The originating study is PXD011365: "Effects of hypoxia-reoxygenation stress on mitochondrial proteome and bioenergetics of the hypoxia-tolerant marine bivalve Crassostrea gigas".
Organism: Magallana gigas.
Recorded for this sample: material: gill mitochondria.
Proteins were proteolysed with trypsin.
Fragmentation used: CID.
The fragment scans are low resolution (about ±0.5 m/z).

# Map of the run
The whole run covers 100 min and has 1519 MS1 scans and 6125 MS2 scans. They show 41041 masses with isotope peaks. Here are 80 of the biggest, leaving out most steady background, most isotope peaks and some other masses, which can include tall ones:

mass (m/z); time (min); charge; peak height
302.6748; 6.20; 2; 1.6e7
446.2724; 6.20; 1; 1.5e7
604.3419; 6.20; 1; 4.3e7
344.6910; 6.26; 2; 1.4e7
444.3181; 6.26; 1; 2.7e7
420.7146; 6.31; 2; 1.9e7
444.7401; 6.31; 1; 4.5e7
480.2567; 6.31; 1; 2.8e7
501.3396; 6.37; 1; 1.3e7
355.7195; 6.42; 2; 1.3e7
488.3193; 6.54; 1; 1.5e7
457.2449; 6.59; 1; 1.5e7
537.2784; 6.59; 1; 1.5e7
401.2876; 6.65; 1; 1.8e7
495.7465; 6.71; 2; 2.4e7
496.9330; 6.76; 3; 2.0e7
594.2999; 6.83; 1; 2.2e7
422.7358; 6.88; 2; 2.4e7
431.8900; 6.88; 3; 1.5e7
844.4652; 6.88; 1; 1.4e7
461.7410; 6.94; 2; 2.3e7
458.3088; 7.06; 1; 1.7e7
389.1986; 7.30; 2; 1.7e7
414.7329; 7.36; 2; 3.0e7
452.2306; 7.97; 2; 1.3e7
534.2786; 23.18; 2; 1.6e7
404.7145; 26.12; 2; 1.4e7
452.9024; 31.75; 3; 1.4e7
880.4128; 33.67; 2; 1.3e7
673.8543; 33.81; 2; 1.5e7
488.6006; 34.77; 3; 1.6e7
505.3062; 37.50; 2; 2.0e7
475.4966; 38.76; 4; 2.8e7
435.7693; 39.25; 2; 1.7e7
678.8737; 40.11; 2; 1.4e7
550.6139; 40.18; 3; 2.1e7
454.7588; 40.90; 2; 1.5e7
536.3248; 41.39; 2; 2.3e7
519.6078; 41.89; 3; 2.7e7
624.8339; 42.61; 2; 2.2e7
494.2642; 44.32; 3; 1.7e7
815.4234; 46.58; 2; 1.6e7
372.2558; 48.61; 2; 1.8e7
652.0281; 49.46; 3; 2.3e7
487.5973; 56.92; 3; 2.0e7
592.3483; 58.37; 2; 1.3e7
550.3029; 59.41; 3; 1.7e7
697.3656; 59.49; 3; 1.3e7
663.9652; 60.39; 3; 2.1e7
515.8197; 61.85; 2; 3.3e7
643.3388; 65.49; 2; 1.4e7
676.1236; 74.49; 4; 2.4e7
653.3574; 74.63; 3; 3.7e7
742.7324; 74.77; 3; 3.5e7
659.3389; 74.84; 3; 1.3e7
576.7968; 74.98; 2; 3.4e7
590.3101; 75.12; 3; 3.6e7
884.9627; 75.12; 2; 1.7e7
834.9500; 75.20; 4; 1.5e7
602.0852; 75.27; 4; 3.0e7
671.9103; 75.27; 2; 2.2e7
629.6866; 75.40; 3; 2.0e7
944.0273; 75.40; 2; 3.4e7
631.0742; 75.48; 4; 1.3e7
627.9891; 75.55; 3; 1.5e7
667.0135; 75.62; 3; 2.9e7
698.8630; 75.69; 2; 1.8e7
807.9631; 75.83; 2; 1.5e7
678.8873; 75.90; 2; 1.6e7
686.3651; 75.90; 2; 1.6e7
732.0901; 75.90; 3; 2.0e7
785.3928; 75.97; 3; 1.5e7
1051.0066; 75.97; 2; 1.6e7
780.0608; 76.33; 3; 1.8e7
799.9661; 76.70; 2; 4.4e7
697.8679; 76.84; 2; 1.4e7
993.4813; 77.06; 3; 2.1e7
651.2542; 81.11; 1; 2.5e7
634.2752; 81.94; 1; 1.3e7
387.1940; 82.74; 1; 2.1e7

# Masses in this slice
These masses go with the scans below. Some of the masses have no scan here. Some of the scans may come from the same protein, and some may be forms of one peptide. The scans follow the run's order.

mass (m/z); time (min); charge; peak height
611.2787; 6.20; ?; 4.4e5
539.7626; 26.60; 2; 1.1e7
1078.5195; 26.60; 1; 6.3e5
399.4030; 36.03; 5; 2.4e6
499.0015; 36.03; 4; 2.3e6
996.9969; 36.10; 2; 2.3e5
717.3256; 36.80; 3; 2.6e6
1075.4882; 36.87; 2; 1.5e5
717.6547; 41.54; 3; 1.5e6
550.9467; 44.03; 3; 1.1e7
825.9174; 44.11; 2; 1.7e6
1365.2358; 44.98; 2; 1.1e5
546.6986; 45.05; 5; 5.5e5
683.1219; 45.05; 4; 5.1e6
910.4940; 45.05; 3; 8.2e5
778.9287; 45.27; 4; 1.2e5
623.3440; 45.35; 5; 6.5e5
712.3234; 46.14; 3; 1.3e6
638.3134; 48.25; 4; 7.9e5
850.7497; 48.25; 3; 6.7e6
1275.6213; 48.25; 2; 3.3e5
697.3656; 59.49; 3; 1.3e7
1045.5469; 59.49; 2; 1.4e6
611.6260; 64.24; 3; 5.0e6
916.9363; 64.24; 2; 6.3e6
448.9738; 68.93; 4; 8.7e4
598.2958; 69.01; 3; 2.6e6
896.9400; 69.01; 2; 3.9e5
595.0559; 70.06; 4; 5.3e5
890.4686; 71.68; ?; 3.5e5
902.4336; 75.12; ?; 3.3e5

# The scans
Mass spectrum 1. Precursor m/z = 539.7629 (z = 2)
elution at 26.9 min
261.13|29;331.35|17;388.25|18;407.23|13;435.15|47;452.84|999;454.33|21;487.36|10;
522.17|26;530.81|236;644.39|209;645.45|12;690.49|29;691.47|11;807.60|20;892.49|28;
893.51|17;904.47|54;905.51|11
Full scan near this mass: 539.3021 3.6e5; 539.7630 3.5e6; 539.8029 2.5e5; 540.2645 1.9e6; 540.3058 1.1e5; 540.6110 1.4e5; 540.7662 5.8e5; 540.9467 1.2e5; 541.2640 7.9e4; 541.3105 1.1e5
Candidate: SSPYPTDVGR - 99%
Protein: 2-oxoglutarate dehydrogenase, mitochondrial (A0A8W8HLX2, Magallana gigas)
Peaks accounted for:
m/z 331.35: y3+
m/z 435.15: b4+
m/z 452.84: y8++
m/z 530.81: parent-H2O++
m/z 644.39: y6+
m/z 645.45: y6+ iso1
m/z 807.60: y7+

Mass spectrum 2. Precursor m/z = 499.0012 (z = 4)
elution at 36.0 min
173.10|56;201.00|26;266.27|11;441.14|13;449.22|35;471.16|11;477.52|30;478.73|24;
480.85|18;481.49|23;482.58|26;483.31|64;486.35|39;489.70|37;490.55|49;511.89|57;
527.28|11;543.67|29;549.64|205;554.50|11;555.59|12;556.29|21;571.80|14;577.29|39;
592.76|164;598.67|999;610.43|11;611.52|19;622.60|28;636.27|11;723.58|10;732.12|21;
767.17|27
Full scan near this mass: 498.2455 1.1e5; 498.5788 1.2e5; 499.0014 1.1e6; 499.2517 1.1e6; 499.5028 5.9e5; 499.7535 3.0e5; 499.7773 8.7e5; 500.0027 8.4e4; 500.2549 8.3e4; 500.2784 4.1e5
Candidate: SLM[+15.9949]LSSHNFGEKDLDRK - 98%
Protein: 2-oxoglutarate dehydrogenase, mitochondrial (A0A8W8HLX2, Magallana gigas)
Peaks accounted for:
m/z 173.10: a2+
m/z 201.00: b2+
m/z 549.64: y14+++
m/z 592.76: y15-NH3+++ or y15-H2O+++
m/z 598.67: y15+++
m/z 732.12: b13++
m/z 767.17: y13++

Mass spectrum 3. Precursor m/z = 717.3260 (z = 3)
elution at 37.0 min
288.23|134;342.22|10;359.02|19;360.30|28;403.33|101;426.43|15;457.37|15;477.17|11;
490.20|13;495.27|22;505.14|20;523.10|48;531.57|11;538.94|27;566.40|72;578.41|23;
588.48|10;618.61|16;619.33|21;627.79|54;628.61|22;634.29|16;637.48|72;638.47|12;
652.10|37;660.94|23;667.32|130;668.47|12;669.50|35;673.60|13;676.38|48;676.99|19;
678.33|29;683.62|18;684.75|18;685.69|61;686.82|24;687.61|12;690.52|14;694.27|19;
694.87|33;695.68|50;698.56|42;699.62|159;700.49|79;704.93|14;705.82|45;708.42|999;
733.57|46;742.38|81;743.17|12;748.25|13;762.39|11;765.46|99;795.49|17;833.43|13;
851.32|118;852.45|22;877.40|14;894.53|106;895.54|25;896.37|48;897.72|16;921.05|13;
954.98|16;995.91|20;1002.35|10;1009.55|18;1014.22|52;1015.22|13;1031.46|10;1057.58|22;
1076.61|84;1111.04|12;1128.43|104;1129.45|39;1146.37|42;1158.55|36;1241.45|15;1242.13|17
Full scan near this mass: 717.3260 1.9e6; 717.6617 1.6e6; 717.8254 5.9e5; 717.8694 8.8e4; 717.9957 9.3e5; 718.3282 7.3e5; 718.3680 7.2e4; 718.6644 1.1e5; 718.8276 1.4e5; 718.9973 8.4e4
Candidate: NGHNENDNPYVTQPIM[+15.9949]YK - 99%
Protein: 2-oxoglutarate dehydrogenase, mitochondrial (A0A8W8HLX2, Magallana gigas)
Peaks accounted for:
m/z 578.41: b10++
m/z 627.79: b11++
m/z 667.32: y5+
m/z 668.47: y5+ iso1
m/z 676.38: y11-H2O++
m/z 678.33: b12++
m/z 685.69: y11++
m/z 742.38: b13++
m/z 896.37: y7+
m/z 1158.55: y9+

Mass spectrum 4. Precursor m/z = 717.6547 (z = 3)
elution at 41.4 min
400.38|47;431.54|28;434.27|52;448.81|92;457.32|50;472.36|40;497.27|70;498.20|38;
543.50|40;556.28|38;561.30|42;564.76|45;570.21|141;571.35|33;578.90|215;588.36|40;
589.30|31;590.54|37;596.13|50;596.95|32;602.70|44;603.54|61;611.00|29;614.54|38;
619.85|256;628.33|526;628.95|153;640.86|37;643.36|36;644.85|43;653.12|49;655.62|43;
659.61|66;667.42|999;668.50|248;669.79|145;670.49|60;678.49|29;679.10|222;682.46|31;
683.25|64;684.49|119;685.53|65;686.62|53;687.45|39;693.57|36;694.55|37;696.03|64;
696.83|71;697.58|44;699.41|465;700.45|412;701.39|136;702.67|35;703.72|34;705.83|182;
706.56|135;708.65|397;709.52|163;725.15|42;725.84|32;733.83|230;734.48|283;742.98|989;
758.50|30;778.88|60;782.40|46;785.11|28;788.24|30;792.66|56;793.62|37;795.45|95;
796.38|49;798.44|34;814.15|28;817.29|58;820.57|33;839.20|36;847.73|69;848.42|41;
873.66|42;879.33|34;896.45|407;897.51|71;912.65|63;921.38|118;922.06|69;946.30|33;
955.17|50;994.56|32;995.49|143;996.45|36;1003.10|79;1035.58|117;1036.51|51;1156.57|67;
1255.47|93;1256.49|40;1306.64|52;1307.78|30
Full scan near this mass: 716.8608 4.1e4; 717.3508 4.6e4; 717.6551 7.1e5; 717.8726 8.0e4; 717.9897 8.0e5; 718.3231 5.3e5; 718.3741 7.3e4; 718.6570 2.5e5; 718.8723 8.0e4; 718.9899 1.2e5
Candidate: N[+0.9840]GHNENDNPYVTQPIM[+15.9949]YK - 30% or NGHNEN[+0.9840]DNPYVTQPIM[+15.9949]YK - 30% or NGHN[+0.9840]ENDNPYVTQPIM[+15.9949]YK - 20% or another sequence or form - 20%
Too few site-determining ions to place the modification firmly.
Protein: 2-oxoglutarate dehydrogenase, mitochondrial (A0A8W8HLX2, Magallana gigas), if the peptide is right
Fragments explained for the first candidate:
m/z 448.81: b8++ or y7++
m/z 457.32: y3+
m/z 570.21: y4+
m/z 571.35: y4+ iso1
m/z 578.90: b10++
m/z 628.33: y10++ or b11++
m/z 667.42: y5+
m/z 668.50: y5+ iso1
m/z 669.79: b12-H2O++
m/z 679.10: b12++
m/z 733.83: b13-H2O++ or y12-H2O++
m/z 742.98: y12++ or b13++
m/z 795.45: y6+
m/z 796.38: y6+ iso1
m/z 896.45: y7+ or b8+
m/z 921.38: b16++ or y15++
m/z 995.49: y8+
m/z 996.45: y8+ iso1
m/z 1156.57: b10+
m/z 1255.47: b11+
m/z 1256.49: b11+ iso1

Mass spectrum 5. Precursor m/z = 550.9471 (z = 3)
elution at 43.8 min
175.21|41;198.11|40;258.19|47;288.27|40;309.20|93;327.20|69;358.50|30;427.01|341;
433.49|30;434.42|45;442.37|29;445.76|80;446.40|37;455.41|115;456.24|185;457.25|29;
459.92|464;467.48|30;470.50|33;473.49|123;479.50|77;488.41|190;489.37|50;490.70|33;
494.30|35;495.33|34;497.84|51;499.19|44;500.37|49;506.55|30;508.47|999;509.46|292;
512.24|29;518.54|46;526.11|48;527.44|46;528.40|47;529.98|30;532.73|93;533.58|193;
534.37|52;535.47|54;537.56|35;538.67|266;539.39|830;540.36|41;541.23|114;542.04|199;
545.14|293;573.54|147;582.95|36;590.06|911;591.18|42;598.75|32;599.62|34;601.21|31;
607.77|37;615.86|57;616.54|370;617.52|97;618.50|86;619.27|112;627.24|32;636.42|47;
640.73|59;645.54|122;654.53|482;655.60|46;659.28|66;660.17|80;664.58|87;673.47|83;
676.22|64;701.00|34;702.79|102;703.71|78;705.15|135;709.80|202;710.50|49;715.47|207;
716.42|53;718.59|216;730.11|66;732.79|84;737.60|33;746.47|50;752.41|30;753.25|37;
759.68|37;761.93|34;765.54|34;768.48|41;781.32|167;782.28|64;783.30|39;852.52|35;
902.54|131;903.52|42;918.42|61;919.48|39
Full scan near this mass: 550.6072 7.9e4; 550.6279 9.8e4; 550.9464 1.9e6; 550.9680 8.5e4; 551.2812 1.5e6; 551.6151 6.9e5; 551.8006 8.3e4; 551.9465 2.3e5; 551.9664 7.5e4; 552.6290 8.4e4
Candidate: QSQEYYHVQSLIR - 99%
Protein: 2-oxoglutarate dehydrogenase, mitochondrial (A0A8W8HLX2, Magallana gigas)
Peaks accounted for:
m/z 175.21: y1+
m/z 288.27: y2+
m/z 427.01: y7++
m/z 456.24: b4-NH3+
m/z 457.25: b4-NH3+ iso1
m/z 459.92: b7-H2O++
m/z 473.49: b4+ or y11-H2O+++
m/z 488.41: y4+
m/z 489.37: y4+ iso1
m/z 508.47: y8++ or y12+++
m/z 545.14: parent-H2O+++
m/z 573.54: b9-H2O++
m/z 590.06: y9++
m/z 616.54: y5+
m/z 617.52: y5+ iso1
m/z 619.27: b5-NH3+
m/z 636.42: b5+
m/z 645.54: y10-H2O++
m/z 654.53: y10++
m/z 673.47: b11-H2O++
m/z 715.47: y6+
m/z 716.42: y6+ iso1
m/z 718.59: y11++
m/z 781.32: b6-H2O+
m/z 782.28: b6-H2O+ iso1
m/z 852.52: y7+

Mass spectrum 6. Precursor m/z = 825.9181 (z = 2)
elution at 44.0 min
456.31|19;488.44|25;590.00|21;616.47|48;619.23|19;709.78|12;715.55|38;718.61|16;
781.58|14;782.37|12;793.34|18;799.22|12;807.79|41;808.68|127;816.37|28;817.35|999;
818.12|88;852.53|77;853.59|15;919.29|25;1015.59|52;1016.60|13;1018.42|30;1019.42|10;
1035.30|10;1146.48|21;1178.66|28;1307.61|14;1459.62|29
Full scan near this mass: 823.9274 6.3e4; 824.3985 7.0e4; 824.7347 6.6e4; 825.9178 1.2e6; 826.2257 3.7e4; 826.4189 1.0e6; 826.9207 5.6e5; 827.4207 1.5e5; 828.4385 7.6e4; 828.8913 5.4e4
The same neutral mass as scan 5, in a different charge state and at about the same time. Recurring here: scan 5's y4+, y5+, y6+, y7+ and y9++.
Candidate: QSQEYYHVQSLIR - 99%
Protein: 2-oxoglutarate dehydrogenase, mitochondrial (A0A8W8HLX2, Magallana gigas)
Peaks accounted for:
m/z 488.44: y4+
m/z 590.00: y9++
m/z 616.47: y5+
m/z 619.23: b5-NH3+
m/z 715.55: y6+
m/z 817.35: parent-H2O++
m/z 852.53: y7+
m/z 853.59: y7+ iso1
m/z 919.29: b7-NH3+
m/z 1015.59: y8+
m/z 1016.60: y8+ iso1
m/z 1018.42: b8-NH3+
m/z 1019.42: b8-NH3+ iso1
m/z 1146.48: b9-NH3+
m/z 1178.66: y9+
m/z 1459.62: b12-NH3+

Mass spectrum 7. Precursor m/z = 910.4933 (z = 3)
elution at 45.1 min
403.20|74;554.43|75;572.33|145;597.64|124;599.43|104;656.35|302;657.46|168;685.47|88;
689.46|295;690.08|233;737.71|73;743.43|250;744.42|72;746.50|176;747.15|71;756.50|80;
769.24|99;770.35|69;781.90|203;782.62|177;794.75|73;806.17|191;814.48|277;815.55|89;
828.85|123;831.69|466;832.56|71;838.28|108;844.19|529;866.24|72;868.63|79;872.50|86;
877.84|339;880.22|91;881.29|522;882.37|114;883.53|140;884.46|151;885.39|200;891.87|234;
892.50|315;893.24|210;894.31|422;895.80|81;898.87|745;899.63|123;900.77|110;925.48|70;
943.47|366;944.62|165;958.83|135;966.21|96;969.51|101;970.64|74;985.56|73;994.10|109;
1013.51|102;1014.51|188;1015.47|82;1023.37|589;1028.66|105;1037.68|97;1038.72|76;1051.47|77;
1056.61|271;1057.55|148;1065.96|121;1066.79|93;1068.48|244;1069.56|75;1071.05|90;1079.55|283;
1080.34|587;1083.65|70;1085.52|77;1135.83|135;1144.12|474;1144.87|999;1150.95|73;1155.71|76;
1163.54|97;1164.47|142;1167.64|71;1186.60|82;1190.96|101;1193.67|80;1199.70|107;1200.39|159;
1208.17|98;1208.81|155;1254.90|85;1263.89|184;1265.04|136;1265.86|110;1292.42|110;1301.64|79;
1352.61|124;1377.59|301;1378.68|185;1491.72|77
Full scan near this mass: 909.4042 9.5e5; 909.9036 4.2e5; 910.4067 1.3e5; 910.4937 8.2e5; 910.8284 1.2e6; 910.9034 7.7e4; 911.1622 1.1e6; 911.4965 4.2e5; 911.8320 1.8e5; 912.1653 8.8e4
Candidate: VTNKEINVAVVANPSHLEASGPVAQGK - 99%
Protein: 2-oxoglutarate dehydrogenase, mitochondrial (A0A8W8HLX2, Magallana gigas)
Peaks accounted for:
m/z 403.20: y4+
m/z 572.33: b5+
m/z 599.43: y6+
m/z 656.35: y7+
m/z 657.46: y7+ iso1
m/z 685.47: b6+
m/z 689.46: y14++
m/z 743.43: y8+
m/z 744.42: y8+ iso1
m/z 746.50: y15++
m/z 769.24: b15++
m/z 781.90: y16++
m/z 814.48: y9+
m/z 815.55: y9+ iso1
m/z 831.69: y17++
m/z 844.19: y25+++
m/z 877.84: y26+++
m/z 881.29: y18++
m/z 894.31: b17++
m/z 925.48: y10-H2O+
m/z 943.47: y10+
m/z 944.62: y10+ iso1
m/z 958.83: b18++
m/z 966.21: y20++
m/z 969.51: b9+
m/z 970.64: b9+ iso1
m/z 994.10: b19++
m/z 1023.37: y21++
m/z 1028.66: b20-H2O++
m/z 1037.68: b20++
m/z 1056.61: y11+
m/z 1057.55: y11+ iso1
m/z 1079.55: y22++
m/z 1144.12: y23++
m/z 1164.47: b23++
m/z 1167.64: b11+
m/z 1193.67: y12+
m/z 1208.17: y24++
m/z 1263.89: b25++
m/z 1292.42: b26++
m/z 1377.59: y14+
m/z 1378.68: y14+ iso1
m/z 1491.72: y15+

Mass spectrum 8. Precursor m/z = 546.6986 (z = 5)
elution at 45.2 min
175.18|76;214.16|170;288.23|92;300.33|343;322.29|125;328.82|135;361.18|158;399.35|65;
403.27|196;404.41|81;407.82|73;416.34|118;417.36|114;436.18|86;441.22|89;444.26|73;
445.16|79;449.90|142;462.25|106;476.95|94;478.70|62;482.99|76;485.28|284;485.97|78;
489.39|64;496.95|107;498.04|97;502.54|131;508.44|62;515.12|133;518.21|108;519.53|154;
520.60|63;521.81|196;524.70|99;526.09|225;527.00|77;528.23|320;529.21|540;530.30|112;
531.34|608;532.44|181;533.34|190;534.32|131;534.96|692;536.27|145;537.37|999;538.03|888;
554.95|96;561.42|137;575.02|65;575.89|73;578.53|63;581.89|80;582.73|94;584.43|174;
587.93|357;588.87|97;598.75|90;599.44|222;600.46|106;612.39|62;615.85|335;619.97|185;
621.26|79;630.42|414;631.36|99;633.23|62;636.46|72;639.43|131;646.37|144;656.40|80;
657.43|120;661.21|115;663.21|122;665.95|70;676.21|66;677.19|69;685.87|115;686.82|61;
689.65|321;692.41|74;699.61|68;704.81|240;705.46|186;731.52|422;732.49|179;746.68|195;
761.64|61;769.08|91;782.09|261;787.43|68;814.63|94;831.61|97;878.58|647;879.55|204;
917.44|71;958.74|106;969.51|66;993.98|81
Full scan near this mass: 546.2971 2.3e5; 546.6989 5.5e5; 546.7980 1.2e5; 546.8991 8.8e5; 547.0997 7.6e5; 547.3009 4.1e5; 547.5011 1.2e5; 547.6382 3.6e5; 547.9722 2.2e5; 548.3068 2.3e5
The same neutral mass as scan 7, at another charge and at about the same time. Shared peaks include scan 7's y4+, y6+, y7+, y9+, y14++, y15++, y16++ and y17++.
Candidate: VTNKEINVAVVANPSHLEASGPVAQGK - 99%
Protein: 2-oxoglutarate dehydrogenase, mitochondrial (A0A8W8HLX2, Magallana gigas)
Peaks accounted for:
m/z 300.33: y6++
m/z 403.27: y4+
m/z 407.82: y9++
m/z 449.90: b8++
m/z 485.28: b9++ or y5-NH3+
m/z 534.96: b10++
m/z 584.43: b11++
m/z 587.93: y18+++
m/z 599.44: y6+
m/z 600.46: y6+ iso1
m/z 619.97: b12++
m/z 656.40: y7+
m/z 689.65: y14++
m/z 746.68: y15++
m/z 769.08: b15++
m/z 782.09: y16++
m/z 814.63: y9+
m/z 831.61: y17++
m/z 958.74: b18++
m/z 969.51: b9+
m/z 993.98: b19++

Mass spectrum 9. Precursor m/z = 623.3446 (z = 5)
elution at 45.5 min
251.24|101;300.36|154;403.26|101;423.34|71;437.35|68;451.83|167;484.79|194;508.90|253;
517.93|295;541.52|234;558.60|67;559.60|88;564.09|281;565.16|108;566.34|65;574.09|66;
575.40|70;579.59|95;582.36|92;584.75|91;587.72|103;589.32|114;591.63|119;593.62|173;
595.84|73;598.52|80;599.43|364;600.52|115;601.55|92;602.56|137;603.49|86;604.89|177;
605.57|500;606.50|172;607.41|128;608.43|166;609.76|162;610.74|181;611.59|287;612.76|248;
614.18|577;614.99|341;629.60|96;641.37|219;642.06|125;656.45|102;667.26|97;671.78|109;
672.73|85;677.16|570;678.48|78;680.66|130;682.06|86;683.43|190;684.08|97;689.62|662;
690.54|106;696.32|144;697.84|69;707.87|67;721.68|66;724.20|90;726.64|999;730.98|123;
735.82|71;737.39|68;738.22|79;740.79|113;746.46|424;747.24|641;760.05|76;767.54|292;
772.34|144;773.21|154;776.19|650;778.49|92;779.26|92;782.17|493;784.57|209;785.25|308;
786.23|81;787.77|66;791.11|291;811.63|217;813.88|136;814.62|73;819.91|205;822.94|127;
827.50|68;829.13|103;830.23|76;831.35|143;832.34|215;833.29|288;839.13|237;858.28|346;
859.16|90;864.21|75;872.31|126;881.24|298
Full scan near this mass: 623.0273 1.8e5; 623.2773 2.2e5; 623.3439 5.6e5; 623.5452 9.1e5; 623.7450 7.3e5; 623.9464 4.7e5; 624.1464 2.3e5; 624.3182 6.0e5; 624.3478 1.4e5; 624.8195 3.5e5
Against scan 7, the neutral mass is about 383.23 Da heavier. Shared peaks include that scan's y4+, y6+, y7+, y9+, y14++, y15++, y16++ and y18++.
Candidate: LNRVTNKEINVAVVANPSHLEASGPVAQGK - 99%
Protein: 2-oxoglutarate dehydrogenase, mitochondrial (A0A8W8HLX2, Magallana gigas)
Peaks accounted for:
m/z 403.26: y4+
m/z 599.43: y6+
m/z 600.52: y6+ iso1
m/z 656.45: y7+
m/z 677.16: b12++
m/z 689.62: y14++
m/z 726.64: b13++
m/z 746.46: y15++
m/z 776.19: b14++
m/z 782.17: y16++
m/z 811.63: b15++
m/z 814.62: y9+
m/z 881.24: y18++

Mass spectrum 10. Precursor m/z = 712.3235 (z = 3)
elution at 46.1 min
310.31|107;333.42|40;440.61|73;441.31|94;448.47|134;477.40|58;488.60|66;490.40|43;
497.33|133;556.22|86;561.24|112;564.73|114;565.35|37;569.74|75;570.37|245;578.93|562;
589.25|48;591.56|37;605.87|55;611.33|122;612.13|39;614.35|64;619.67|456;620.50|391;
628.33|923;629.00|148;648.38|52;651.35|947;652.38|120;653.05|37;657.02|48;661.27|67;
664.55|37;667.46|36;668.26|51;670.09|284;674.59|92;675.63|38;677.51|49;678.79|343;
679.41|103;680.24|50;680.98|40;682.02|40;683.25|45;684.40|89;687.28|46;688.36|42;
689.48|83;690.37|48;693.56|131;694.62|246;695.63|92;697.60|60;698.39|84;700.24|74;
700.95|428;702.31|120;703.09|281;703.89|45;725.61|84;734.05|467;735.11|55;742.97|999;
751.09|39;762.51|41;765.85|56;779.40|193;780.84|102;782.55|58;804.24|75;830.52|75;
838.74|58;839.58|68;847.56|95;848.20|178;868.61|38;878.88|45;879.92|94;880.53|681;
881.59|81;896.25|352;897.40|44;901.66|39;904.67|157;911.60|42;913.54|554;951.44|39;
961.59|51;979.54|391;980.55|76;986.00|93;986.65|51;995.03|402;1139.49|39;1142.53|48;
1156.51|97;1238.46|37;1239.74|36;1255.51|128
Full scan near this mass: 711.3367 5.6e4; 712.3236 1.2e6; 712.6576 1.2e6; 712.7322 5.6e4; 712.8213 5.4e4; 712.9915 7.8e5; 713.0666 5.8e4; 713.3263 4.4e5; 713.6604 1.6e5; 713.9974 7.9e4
Candidate: N[+0.9840]GHNENDNPYVTQPIMYK - 70% or NGHNEN[+0.9840]DNPYVTQPIMYK - 15% or NGHN[+0.9840]ENDNPYVTQPIMYK - 10%
Too few site-determining ions to place the modification firmly.
Protein: 2-oxoglutarate dehydrogenase, mitochondrial (A0A8W8HLX2, Magallana gigas)
Fragments explained for the first candidate:
m/z 497.33: b9++
m/z 578.93: b10++
m/z 611.33: y10-H2O++
m/z 628.33: b11++
m/z 651.35: y5+
m/z 652.38: y5+ iso1
m/z 677.51: y11++
m/z 678.79: b12++
m/z 742.97: b13++
m/z 779.40: y6+
m/z 880.53: y7+
m/z 881.59: y7+ iso1
m/z 896.25: b8+
m/z 897.40: b8+ iso1
m/z 913.54: y15++ or b16++
m/z 961.59: y8-H2O+
m/z 979.54: y8+
m/z 980.55: y8+ iso1
m/z 986.00: b17-H2O++
m/z 995.03: b17++
m/z 1142.53: y9+
m/z 1156.51: b10+
m/z 1239.74: y10+
m/z 1255.51: b11+

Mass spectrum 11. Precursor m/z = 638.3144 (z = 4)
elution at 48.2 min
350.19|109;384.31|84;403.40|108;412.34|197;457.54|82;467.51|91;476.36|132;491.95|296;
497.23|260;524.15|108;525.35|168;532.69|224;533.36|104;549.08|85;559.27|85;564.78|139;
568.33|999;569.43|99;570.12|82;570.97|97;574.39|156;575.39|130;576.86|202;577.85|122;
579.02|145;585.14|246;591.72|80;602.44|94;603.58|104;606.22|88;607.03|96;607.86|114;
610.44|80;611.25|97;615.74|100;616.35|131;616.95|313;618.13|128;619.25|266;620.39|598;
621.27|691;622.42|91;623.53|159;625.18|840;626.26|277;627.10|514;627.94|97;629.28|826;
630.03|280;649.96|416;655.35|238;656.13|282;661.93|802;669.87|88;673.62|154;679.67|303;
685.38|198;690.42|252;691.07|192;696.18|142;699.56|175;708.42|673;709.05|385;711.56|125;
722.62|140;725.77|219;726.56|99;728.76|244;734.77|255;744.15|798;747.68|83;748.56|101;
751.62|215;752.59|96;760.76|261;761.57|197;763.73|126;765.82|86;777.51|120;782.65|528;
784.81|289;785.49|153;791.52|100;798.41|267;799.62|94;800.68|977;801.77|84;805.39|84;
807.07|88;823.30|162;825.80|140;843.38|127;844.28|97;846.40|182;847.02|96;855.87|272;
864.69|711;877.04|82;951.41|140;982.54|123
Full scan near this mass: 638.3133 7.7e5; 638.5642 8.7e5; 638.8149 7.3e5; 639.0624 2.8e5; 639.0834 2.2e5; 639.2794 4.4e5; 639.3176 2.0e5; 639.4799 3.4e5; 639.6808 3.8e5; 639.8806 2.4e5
Candidate: YGEFASPAQLAPHAQPSSSVNTYK - 99%
Protein: 2-oxoglutarate dehydrogenase, mitochondrial (A0A8W8HLX2, Magallana gigas)
Peaks accounted for:
m/z 350.19: b3+
m/z 497.23: b4+
m/z 525.35: y4+
m/z 568.33: b5+
m/z 569.43: b5+ iso1
m/z 616.95: b12++
m/z 655.35: b6+
m/z 661.93: y19+++
m/z 685.38: b13++ or y20+++
m/z 708.42: y13++
m/z 744.15: y14++
m/z 798.41: y7+
m/z 800.68: y15++
m/z 823.30: b8+
m/z 864.69: y16++
m/z 877.04: b17++
m/z 951.41: b9+
m/z 982.54: y9+

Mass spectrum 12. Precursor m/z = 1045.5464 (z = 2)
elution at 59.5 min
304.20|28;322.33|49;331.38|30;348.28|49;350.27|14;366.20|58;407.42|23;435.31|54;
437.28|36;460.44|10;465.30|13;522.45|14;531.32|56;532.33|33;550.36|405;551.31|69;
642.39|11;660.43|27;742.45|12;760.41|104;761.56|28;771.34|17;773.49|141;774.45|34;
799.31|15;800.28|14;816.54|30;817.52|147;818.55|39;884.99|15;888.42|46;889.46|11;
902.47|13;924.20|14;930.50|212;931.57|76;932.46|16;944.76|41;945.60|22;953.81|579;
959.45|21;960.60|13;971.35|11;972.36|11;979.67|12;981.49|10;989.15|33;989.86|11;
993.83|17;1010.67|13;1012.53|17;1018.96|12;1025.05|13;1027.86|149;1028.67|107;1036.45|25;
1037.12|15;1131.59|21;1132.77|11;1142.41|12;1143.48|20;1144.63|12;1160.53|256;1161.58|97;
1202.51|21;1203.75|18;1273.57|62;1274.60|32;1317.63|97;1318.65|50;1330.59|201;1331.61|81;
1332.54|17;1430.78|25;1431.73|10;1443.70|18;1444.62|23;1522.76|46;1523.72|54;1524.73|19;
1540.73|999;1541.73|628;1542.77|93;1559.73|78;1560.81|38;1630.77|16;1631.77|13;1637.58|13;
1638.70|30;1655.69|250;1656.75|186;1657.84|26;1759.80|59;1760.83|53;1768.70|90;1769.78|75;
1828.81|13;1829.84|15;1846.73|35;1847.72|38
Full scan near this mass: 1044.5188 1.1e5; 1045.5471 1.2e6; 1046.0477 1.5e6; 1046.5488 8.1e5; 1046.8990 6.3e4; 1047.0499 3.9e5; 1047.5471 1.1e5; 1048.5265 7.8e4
Candidate: IAHLDPLGINSADLEAESPK - 99%
Protein: 2-oxoglutarate dehydrogenase, mitochondrial (A0A8W8HLX2, Magallana gigas)
Peaks accounted for:
m/z 304.20: b3-H2O+
m/z 435.31: b4+
m/z 531.32: y5+
m/z 550.36: b5+
m/z 551.31: b5+ iso1
m/z 660.43: y6+
m/z 760.41: b7+
m/z 761.56: b7+ iso1
m/z 773.49: y7+
m/z 774.45: y7+ iso1
m/z 817.52: b8+
m/z 818.55: b8+ iso1
m/z 888.42: y8+
m/z 889.46: y8+ iso1
m/z 930.50: b9+
m/z 931.57: b9+ iso1
m/z 953.81: y18++
m/z 959.45: y9+
m/z 960.60: y9+ iso1
m/z 989.15: y19++
m/z 1036.45: parent-H2O++
m/z 1131.59: b11+
m/z 1132.77: b11+ iso1
m/z 1160.53: y11+
m/z 1161.58: y11+ iso1
m/z 1202.51: b12+
m/z 1273.57: y12+
m/z 1274.60: y12+ iso1
m/z 1317.63: b13+
m/z 1318.65: b13+ iso1
m/z 1330.59: y13+
m/z 1331.61: y13+ iso1
m/z 1430.78: b14+
m/z 1431.73: b14+ iso1
m/z 1522.76: y15-H2O+
m/z 1523.72: y15-NH3+
m/z 1524.73: y15-NH3+ iso1
m/z 1540.73: y15+
m/z 1541.73: y15+ iso1
m/z 1559.73: b15+
m/z 1560.81: b15+ iso1
m/z 1630.77: b16+
m/z 1631.77: b16+ iso1
m/z 1638.70: y16-NH3+
m/z 1655.69: y16+
m/z 1656.75: y16+ iso1
m/z 1759.80: b17+
m/z 1760.83: b17+ iso1
m/z 1768.70: y17+
m/z 1769.78: y17+ iso1
m/z 1846.73: b18+
m/z 1847.72: b18+ iso1

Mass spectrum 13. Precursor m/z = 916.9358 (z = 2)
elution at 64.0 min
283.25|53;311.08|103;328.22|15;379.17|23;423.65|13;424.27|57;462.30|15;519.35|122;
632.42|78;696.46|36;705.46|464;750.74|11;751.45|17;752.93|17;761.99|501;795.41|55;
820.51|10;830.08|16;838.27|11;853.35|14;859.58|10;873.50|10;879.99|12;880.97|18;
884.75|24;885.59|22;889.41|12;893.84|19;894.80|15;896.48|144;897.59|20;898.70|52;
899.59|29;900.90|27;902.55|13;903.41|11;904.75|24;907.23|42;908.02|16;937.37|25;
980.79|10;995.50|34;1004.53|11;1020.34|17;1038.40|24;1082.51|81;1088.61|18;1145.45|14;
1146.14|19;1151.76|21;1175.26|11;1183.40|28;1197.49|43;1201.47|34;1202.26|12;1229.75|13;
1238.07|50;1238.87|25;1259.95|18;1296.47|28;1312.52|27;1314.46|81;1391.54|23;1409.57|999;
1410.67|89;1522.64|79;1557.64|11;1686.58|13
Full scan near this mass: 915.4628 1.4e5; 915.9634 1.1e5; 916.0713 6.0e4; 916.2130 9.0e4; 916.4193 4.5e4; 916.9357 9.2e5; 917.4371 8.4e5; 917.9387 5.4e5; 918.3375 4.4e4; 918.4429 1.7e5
Candidate: FYLPDDSVTYIGGEEK - 99%
Protein: 2-oxoglutarate dehydrogenase, mitochondrial (A0A8W8HLX2, Magallana gigas)
Peaks accounted for:
m/z 283.25: a2+
m/z 311.08: b2+
m/z 424.27: b3+
m/z 519.35: y5+
m/z 632.42: y6+
m/z 696.46: y13-H2O++
m/z 705.46: y13++
m/z 761.99: y14++
m/z 795.41: y7+
m/z 896.48: y8+
m/z 897.59: y8+ iso1
m/z 937.37: b8+
m/z 995.50: y9+
m/z 1038.40: b9+
m/z 1082.51: y10+
m/z 1183.40: b10-H2O+
m/z 1197.49: y11+
m/z 1201.47: b10+
m/z 1296.47: b11-H2O+
m/z 1312.52: y12+
m/z 1314.46: b11+
m/z 1391.54: y13-H2O+
m/z 1409.57: y13+
m/z 1522.64: y14+

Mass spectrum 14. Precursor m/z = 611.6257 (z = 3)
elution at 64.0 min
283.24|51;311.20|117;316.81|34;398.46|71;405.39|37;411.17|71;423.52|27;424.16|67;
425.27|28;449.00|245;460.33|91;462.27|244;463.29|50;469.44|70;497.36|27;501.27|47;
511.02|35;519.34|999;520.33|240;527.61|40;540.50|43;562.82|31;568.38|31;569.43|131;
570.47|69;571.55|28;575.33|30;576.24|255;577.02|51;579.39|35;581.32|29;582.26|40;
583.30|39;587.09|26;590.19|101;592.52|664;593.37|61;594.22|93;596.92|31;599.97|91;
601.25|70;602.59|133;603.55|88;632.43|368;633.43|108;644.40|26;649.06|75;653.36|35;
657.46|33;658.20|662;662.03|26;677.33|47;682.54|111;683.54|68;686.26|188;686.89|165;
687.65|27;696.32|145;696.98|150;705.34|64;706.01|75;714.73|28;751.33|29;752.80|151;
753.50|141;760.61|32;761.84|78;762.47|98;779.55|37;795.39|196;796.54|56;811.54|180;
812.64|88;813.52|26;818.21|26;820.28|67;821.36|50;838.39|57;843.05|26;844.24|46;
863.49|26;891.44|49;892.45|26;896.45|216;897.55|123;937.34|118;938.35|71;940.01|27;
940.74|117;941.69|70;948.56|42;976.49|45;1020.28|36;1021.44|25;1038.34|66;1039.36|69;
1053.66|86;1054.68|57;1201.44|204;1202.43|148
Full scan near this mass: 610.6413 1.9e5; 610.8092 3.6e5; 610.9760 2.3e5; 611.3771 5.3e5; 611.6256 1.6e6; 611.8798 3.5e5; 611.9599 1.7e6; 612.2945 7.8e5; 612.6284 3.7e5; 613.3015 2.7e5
The same neutral mass as scan 13, in a different charge state and at about the same time. Recurring here: scan 13's b2+, b3+, b8+, b10+, y5+, y6+, y7+ and y8+.
Candidate: FYLPDDSVTYIGGEEK - 99%
Protein: 2-oxoglutarate dehydrogenase, mitochondrial (A0A8W8HLX2, Magallana gigas)
Peaks accounted for:
m/z 283.24: a2+
m/z 311.20: b2+
m/z 424.16: b3+
m/z 449.00: y8++
m/z 460.33: b8-H2O++
m/z 462.27: y4+
m/z 463.29: y4+ iso1
m/z 501.27: y5-H2O+
m/z 519.34: y5+
m/z 520.33: y5+ iso1
m/z 592.52: b10-H2O++
m/z 632.43: y6+
m/z 633.43: y6+ iso1
m/z 658.20: b11++
m/z 686.26: b12++
m/z 696.32: y13-H2O++
m/z 751.33: b6+
m/z 795.39: y7+
m/z 796.54: y7+ iso1
m/z 838.39: b7+
m/z 896.45: y8+
m/z 897.55: y8+ iso1
m/z 937.34: b8+
m/z 938.35: b8+ iso1
m/z 1201.44: b10+
m/z 1202.43: b10+ iso1

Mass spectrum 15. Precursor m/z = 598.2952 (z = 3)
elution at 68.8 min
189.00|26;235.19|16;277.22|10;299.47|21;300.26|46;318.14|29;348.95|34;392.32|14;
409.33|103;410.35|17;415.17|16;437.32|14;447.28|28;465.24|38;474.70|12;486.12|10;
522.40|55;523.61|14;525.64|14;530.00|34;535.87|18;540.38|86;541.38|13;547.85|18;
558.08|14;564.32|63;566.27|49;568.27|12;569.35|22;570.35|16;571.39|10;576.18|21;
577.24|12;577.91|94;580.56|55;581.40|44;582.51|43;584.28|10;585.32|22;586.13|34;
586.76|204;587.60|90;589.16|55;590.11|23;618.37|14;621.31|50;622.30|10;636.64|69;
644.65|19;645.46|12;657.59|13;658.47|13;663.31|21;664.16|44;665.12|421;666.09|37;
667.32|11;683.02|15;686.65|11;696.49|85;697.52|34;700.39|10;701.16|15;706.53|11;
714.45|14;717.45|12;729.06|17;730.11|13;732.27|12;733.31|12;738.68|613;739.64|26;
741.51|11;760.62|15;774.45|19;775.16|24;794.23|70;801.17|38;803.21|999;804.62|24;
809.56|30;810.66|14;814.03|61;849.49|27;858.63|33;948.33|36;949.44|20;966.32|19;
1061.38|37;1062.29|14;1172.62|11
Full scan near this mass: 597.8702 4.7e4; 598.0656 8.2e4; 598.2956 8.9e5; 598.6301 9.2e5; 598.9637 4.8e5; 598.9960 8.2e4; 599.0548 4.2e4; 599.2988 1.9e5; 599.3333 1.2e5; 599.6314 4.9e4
Candidate: STEFGVESFIVGMPHR - 99%
Protein: 2-oxoglutarate dehydrogenase, mitochondrial (A0A8W8HLX2, Magallana gigas)
Peaks accounted for:
m/z 300.26: b3-H2O+
m/z 318.14: b3+
m/z 409.33: y3+
m/z 410.35: y3+ iso1
m/z 447.28: b4-H2O+
m/z 465.24: b4+
m/z 540.38: y4+
m/z 541.38: y4+ iso1
m/z 577.91: y10-H2O++
m/z 586.76: y10++
m/z 621.31: b6+
m/z 622.30: b6+ iso1
m/z 636.64: y11++
m/z 665.12: y12++
m/z 696.49: y6+
m/z 697.52: y6+ iso1
m/z 738.68: y13++
m/z 803.21: y14++
m/z 809.56: y7+
m/z 810.66: y7+ iso1

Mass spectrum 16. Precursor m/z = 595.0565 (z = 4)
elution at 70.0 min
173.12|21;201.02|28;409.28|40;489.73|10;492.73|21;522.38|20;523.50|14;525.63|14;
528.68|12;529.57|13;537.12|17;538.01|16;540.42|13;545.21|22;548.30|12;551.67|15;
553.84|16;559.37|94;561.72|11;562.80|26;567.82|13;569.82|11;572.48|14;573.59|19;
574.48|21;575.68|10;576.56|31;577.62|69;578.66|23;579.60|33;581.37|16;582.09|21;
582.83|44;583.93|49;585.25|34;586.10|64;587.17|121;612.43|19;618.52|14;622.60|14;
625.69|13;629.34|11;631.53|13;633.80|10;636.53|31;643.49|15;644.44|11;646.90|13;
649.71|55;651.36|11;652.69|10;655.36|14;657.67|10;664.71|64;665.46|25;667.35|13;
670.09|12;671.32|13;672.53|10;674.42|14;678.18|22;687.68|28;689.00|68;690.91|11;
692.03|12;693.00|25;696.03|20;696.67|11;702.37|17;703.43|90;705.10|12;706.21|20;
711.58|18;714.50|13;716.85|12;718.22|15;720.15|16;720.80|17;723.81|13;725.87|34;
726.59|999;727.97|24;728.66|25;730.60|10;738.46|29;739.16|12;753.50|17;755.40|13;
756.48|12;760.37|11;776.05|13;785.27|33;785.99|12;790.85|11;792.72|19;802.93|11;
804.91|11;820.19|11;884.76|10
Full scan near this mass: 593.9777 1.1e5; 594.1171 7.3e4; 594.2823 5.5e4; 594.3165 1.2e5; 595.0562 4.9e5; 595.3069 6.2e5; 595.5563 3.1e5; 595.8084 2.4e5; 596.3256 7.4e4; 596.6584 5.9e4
Compared with scan 15, this peptide measures about 584.33 Da heavier. The peaks in common include scan 15's y3+, y10++, y11++, y12++ and y13++.
Candidate: TVIDRSTEFGVESFIVGMPHR - 99%
Protein: 2-oxoglutarate dehydrogenase, mitochondrial (A0A8W8HLX2, Magallana gigas)
Peaks accounted for:
m/z 173.12: a2+
m/z 201.02: b2+
m/z 409.28: y3+
m/z 585.25: b5+
m/z 587.17: y10++
m/z 636.53: y11++
m/z 664.71: y12++
m/z 726.59: y19+++
m/z 738.46: y13++

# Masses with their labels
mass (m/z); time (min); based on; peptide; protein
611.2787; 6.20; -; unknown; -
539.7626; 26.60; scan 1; SSPYPTDVGR; 2-oxoglutarate dehydrogenase, mitochondrial (A0A8W8HLX2)
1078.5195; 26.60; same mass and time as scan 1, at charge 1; SSPYPTDVGR; 2-oxoglutarate dehydrogenase, mitochondrial (A0A8W8HLX2)
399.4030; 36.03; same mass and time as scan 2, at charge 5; SLM[+15.9949]LSSHNFGEKDLDRK; 2-oxoglutarate dehydrogenase, mitochondrial (A0A8W8HLX2)
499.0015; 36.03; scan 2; SLM[+15.9949]LSSHNFGEKDLDRK; 2-oxoglutarate dehydrogenase, mitochondrial (A0A8W8HLX2)
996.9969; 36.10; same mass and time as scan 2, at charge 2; SLM[+15.9949]LSSHNFGEKDLDRK; 2-oxoglutarate dehydrogenase, mitochondrial (A0A8W8HLX2)
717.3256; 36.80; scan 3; NGHNENDNPYVTQPIM[+15.9949]YK; 2-oxoglutarate dehydrogenase, mitochondrial (A0A8W8HLX2)
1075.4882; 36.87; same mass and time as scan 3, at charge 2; NGHNENDNPYVTQPIM[+15.9949]YK; 2-oxoglutarate dehydrogenase, mitochondrial (A0A8W8HLX2)
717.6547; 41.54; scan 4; N[+0.9840]GHNENDNPYVTQPIM[+15.9949]YK (only a guess); 2-oxoglutarate dehydrogenase, mitochondrial (A0A8W8HLX2), if the peptide is right
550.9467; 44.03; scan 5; QSQEYYHVQSLIR; 2-oxoglutarate dehydrogenase, mitochondrial (A0A8W8HLX2)
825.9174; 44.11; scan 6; QSQEYYHVQSLIR; 2-oxoglutarate dehydrogenase, mitochondrial (A0A8W8HLX2)
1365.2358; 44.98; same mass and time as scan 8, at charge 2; VTNKEINVAVVANPSHLEASGPVAQGK; 2-oxoglutarate dehydrogenase, mitochondrial (A0A8W8HLX2)
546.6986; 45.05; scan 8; VTNKEINVAVVANPSHLEASGPVAQGK; 2-oxoglutarate dehydrogenase, mitochondrial (A0A8W8HLX2)
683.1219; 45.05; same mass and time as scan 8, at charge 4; VTNKEINVAVVANPSHLEASGPVAQGK; 2-oxoglutarate dehydrogenase, mitochondrial (A0A8W8HLX2)
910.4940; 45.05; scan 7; VTNKEINVAVVANPSHLEASGPVAQGK; 2-oxoglutarate dehydrogenase, mitochondrial (A0A8W8HLX2)
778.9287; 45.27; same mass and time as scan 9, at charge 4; LNRVTNKEINVAVVANPSHLEASGPVAQGK; 2-oxoglutarate dehydrogenase, mitochondrial (A0A8W8HLX2)
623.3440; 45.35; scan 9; LNRVTNKEINVAVVANPSHLEASGPVAQGK; 2-oxoglutarate dehydrogenase, mitochondrial (A0A8W8HLX2)
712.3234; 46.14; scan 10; N[+0.9840]GHNENDNPYVTQPIMYK (site uncertain); 2-oxoglutarate dehydrogenase, mitochondrial (A0A8W8HLX2)
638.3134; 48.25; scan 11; YGEFASPAQLAPHAQPSSSVNTYK; 2-oxoglutarate dehydrogenase, mitochondrial (A0A8W8HLX2)
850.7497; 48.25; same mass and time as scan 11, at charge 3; YGEFASPAQLAPHAQPSSSVNTYK; 2-oxoglutarate dehydrogenase, mitochondrial (A0A8W8HLX2)
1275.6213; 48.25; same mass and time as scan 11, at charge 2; YGEFASPAQLAPHAQPSSSVNTYK; 2-oxoglutarate dehydrogenase, mitochondrial (A0A8W8HLX2)
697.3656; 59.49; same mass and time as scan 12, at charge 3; IAHLDPLGINSADLEAESPK; 2-oxoglutarate dehydrogenase, mitochondrial (A0A8W8HLX2)
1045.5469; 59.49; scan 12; IAHLDPLGINSADLEAESPK; 2-oxoglutarate dehydrogenase, mitochondrial (A0A8W8HLX2)
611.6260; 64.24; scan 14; FYLPDDSVTYIGGEEK; 2-oxoglutarate dehydrogenase, mitochondrial (A0A8W8HLX2)
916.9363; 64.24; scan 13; FYLPDDSVTYIGGEEK; 2-oxoglutarate dehydrogenase, mitochondrial (A0A8W8HLX2)
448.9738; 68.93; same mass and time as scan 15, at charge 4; STEFGVESFIVGMPHR; 2-oxoglutarate dehydrogenase, mitochondrial (A0A8W8HLX2)
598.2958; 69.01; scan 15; STEFGVESFIVGMPHR; 2-oxoglutarate dehydrogenase, mitochondrial (A0A8W8HLX2)
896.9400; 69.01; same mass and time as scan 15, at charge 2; STEFGVESFIVGMPHR; 2-oxoglutarate dehydrogenase, mitochondrial (A0A8W8HLX2)
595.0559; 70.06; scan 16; TVIDRSTEFGVESFIVGMPHR; 2-oxoglutarate dehydrogenase, mitochondrial (A0A8W8HLX2)
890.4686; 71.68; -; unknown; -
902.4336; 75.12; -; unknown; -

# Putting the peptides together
- Scans 1, 2, 3, 5, 6, 7, 8, 9, 10, 11, 12, 13, 14, 15 and 16: 11 peptides of 2-oxoglutarate dehydrogenase, mitochondrial (A0A8W8HLX2, Magallana gigas). These scans cover residues 74-110, 119-171, 264-284, 330-359, 429-438 and 483-500 of its 1287 residues. Scan 4 may belong here too.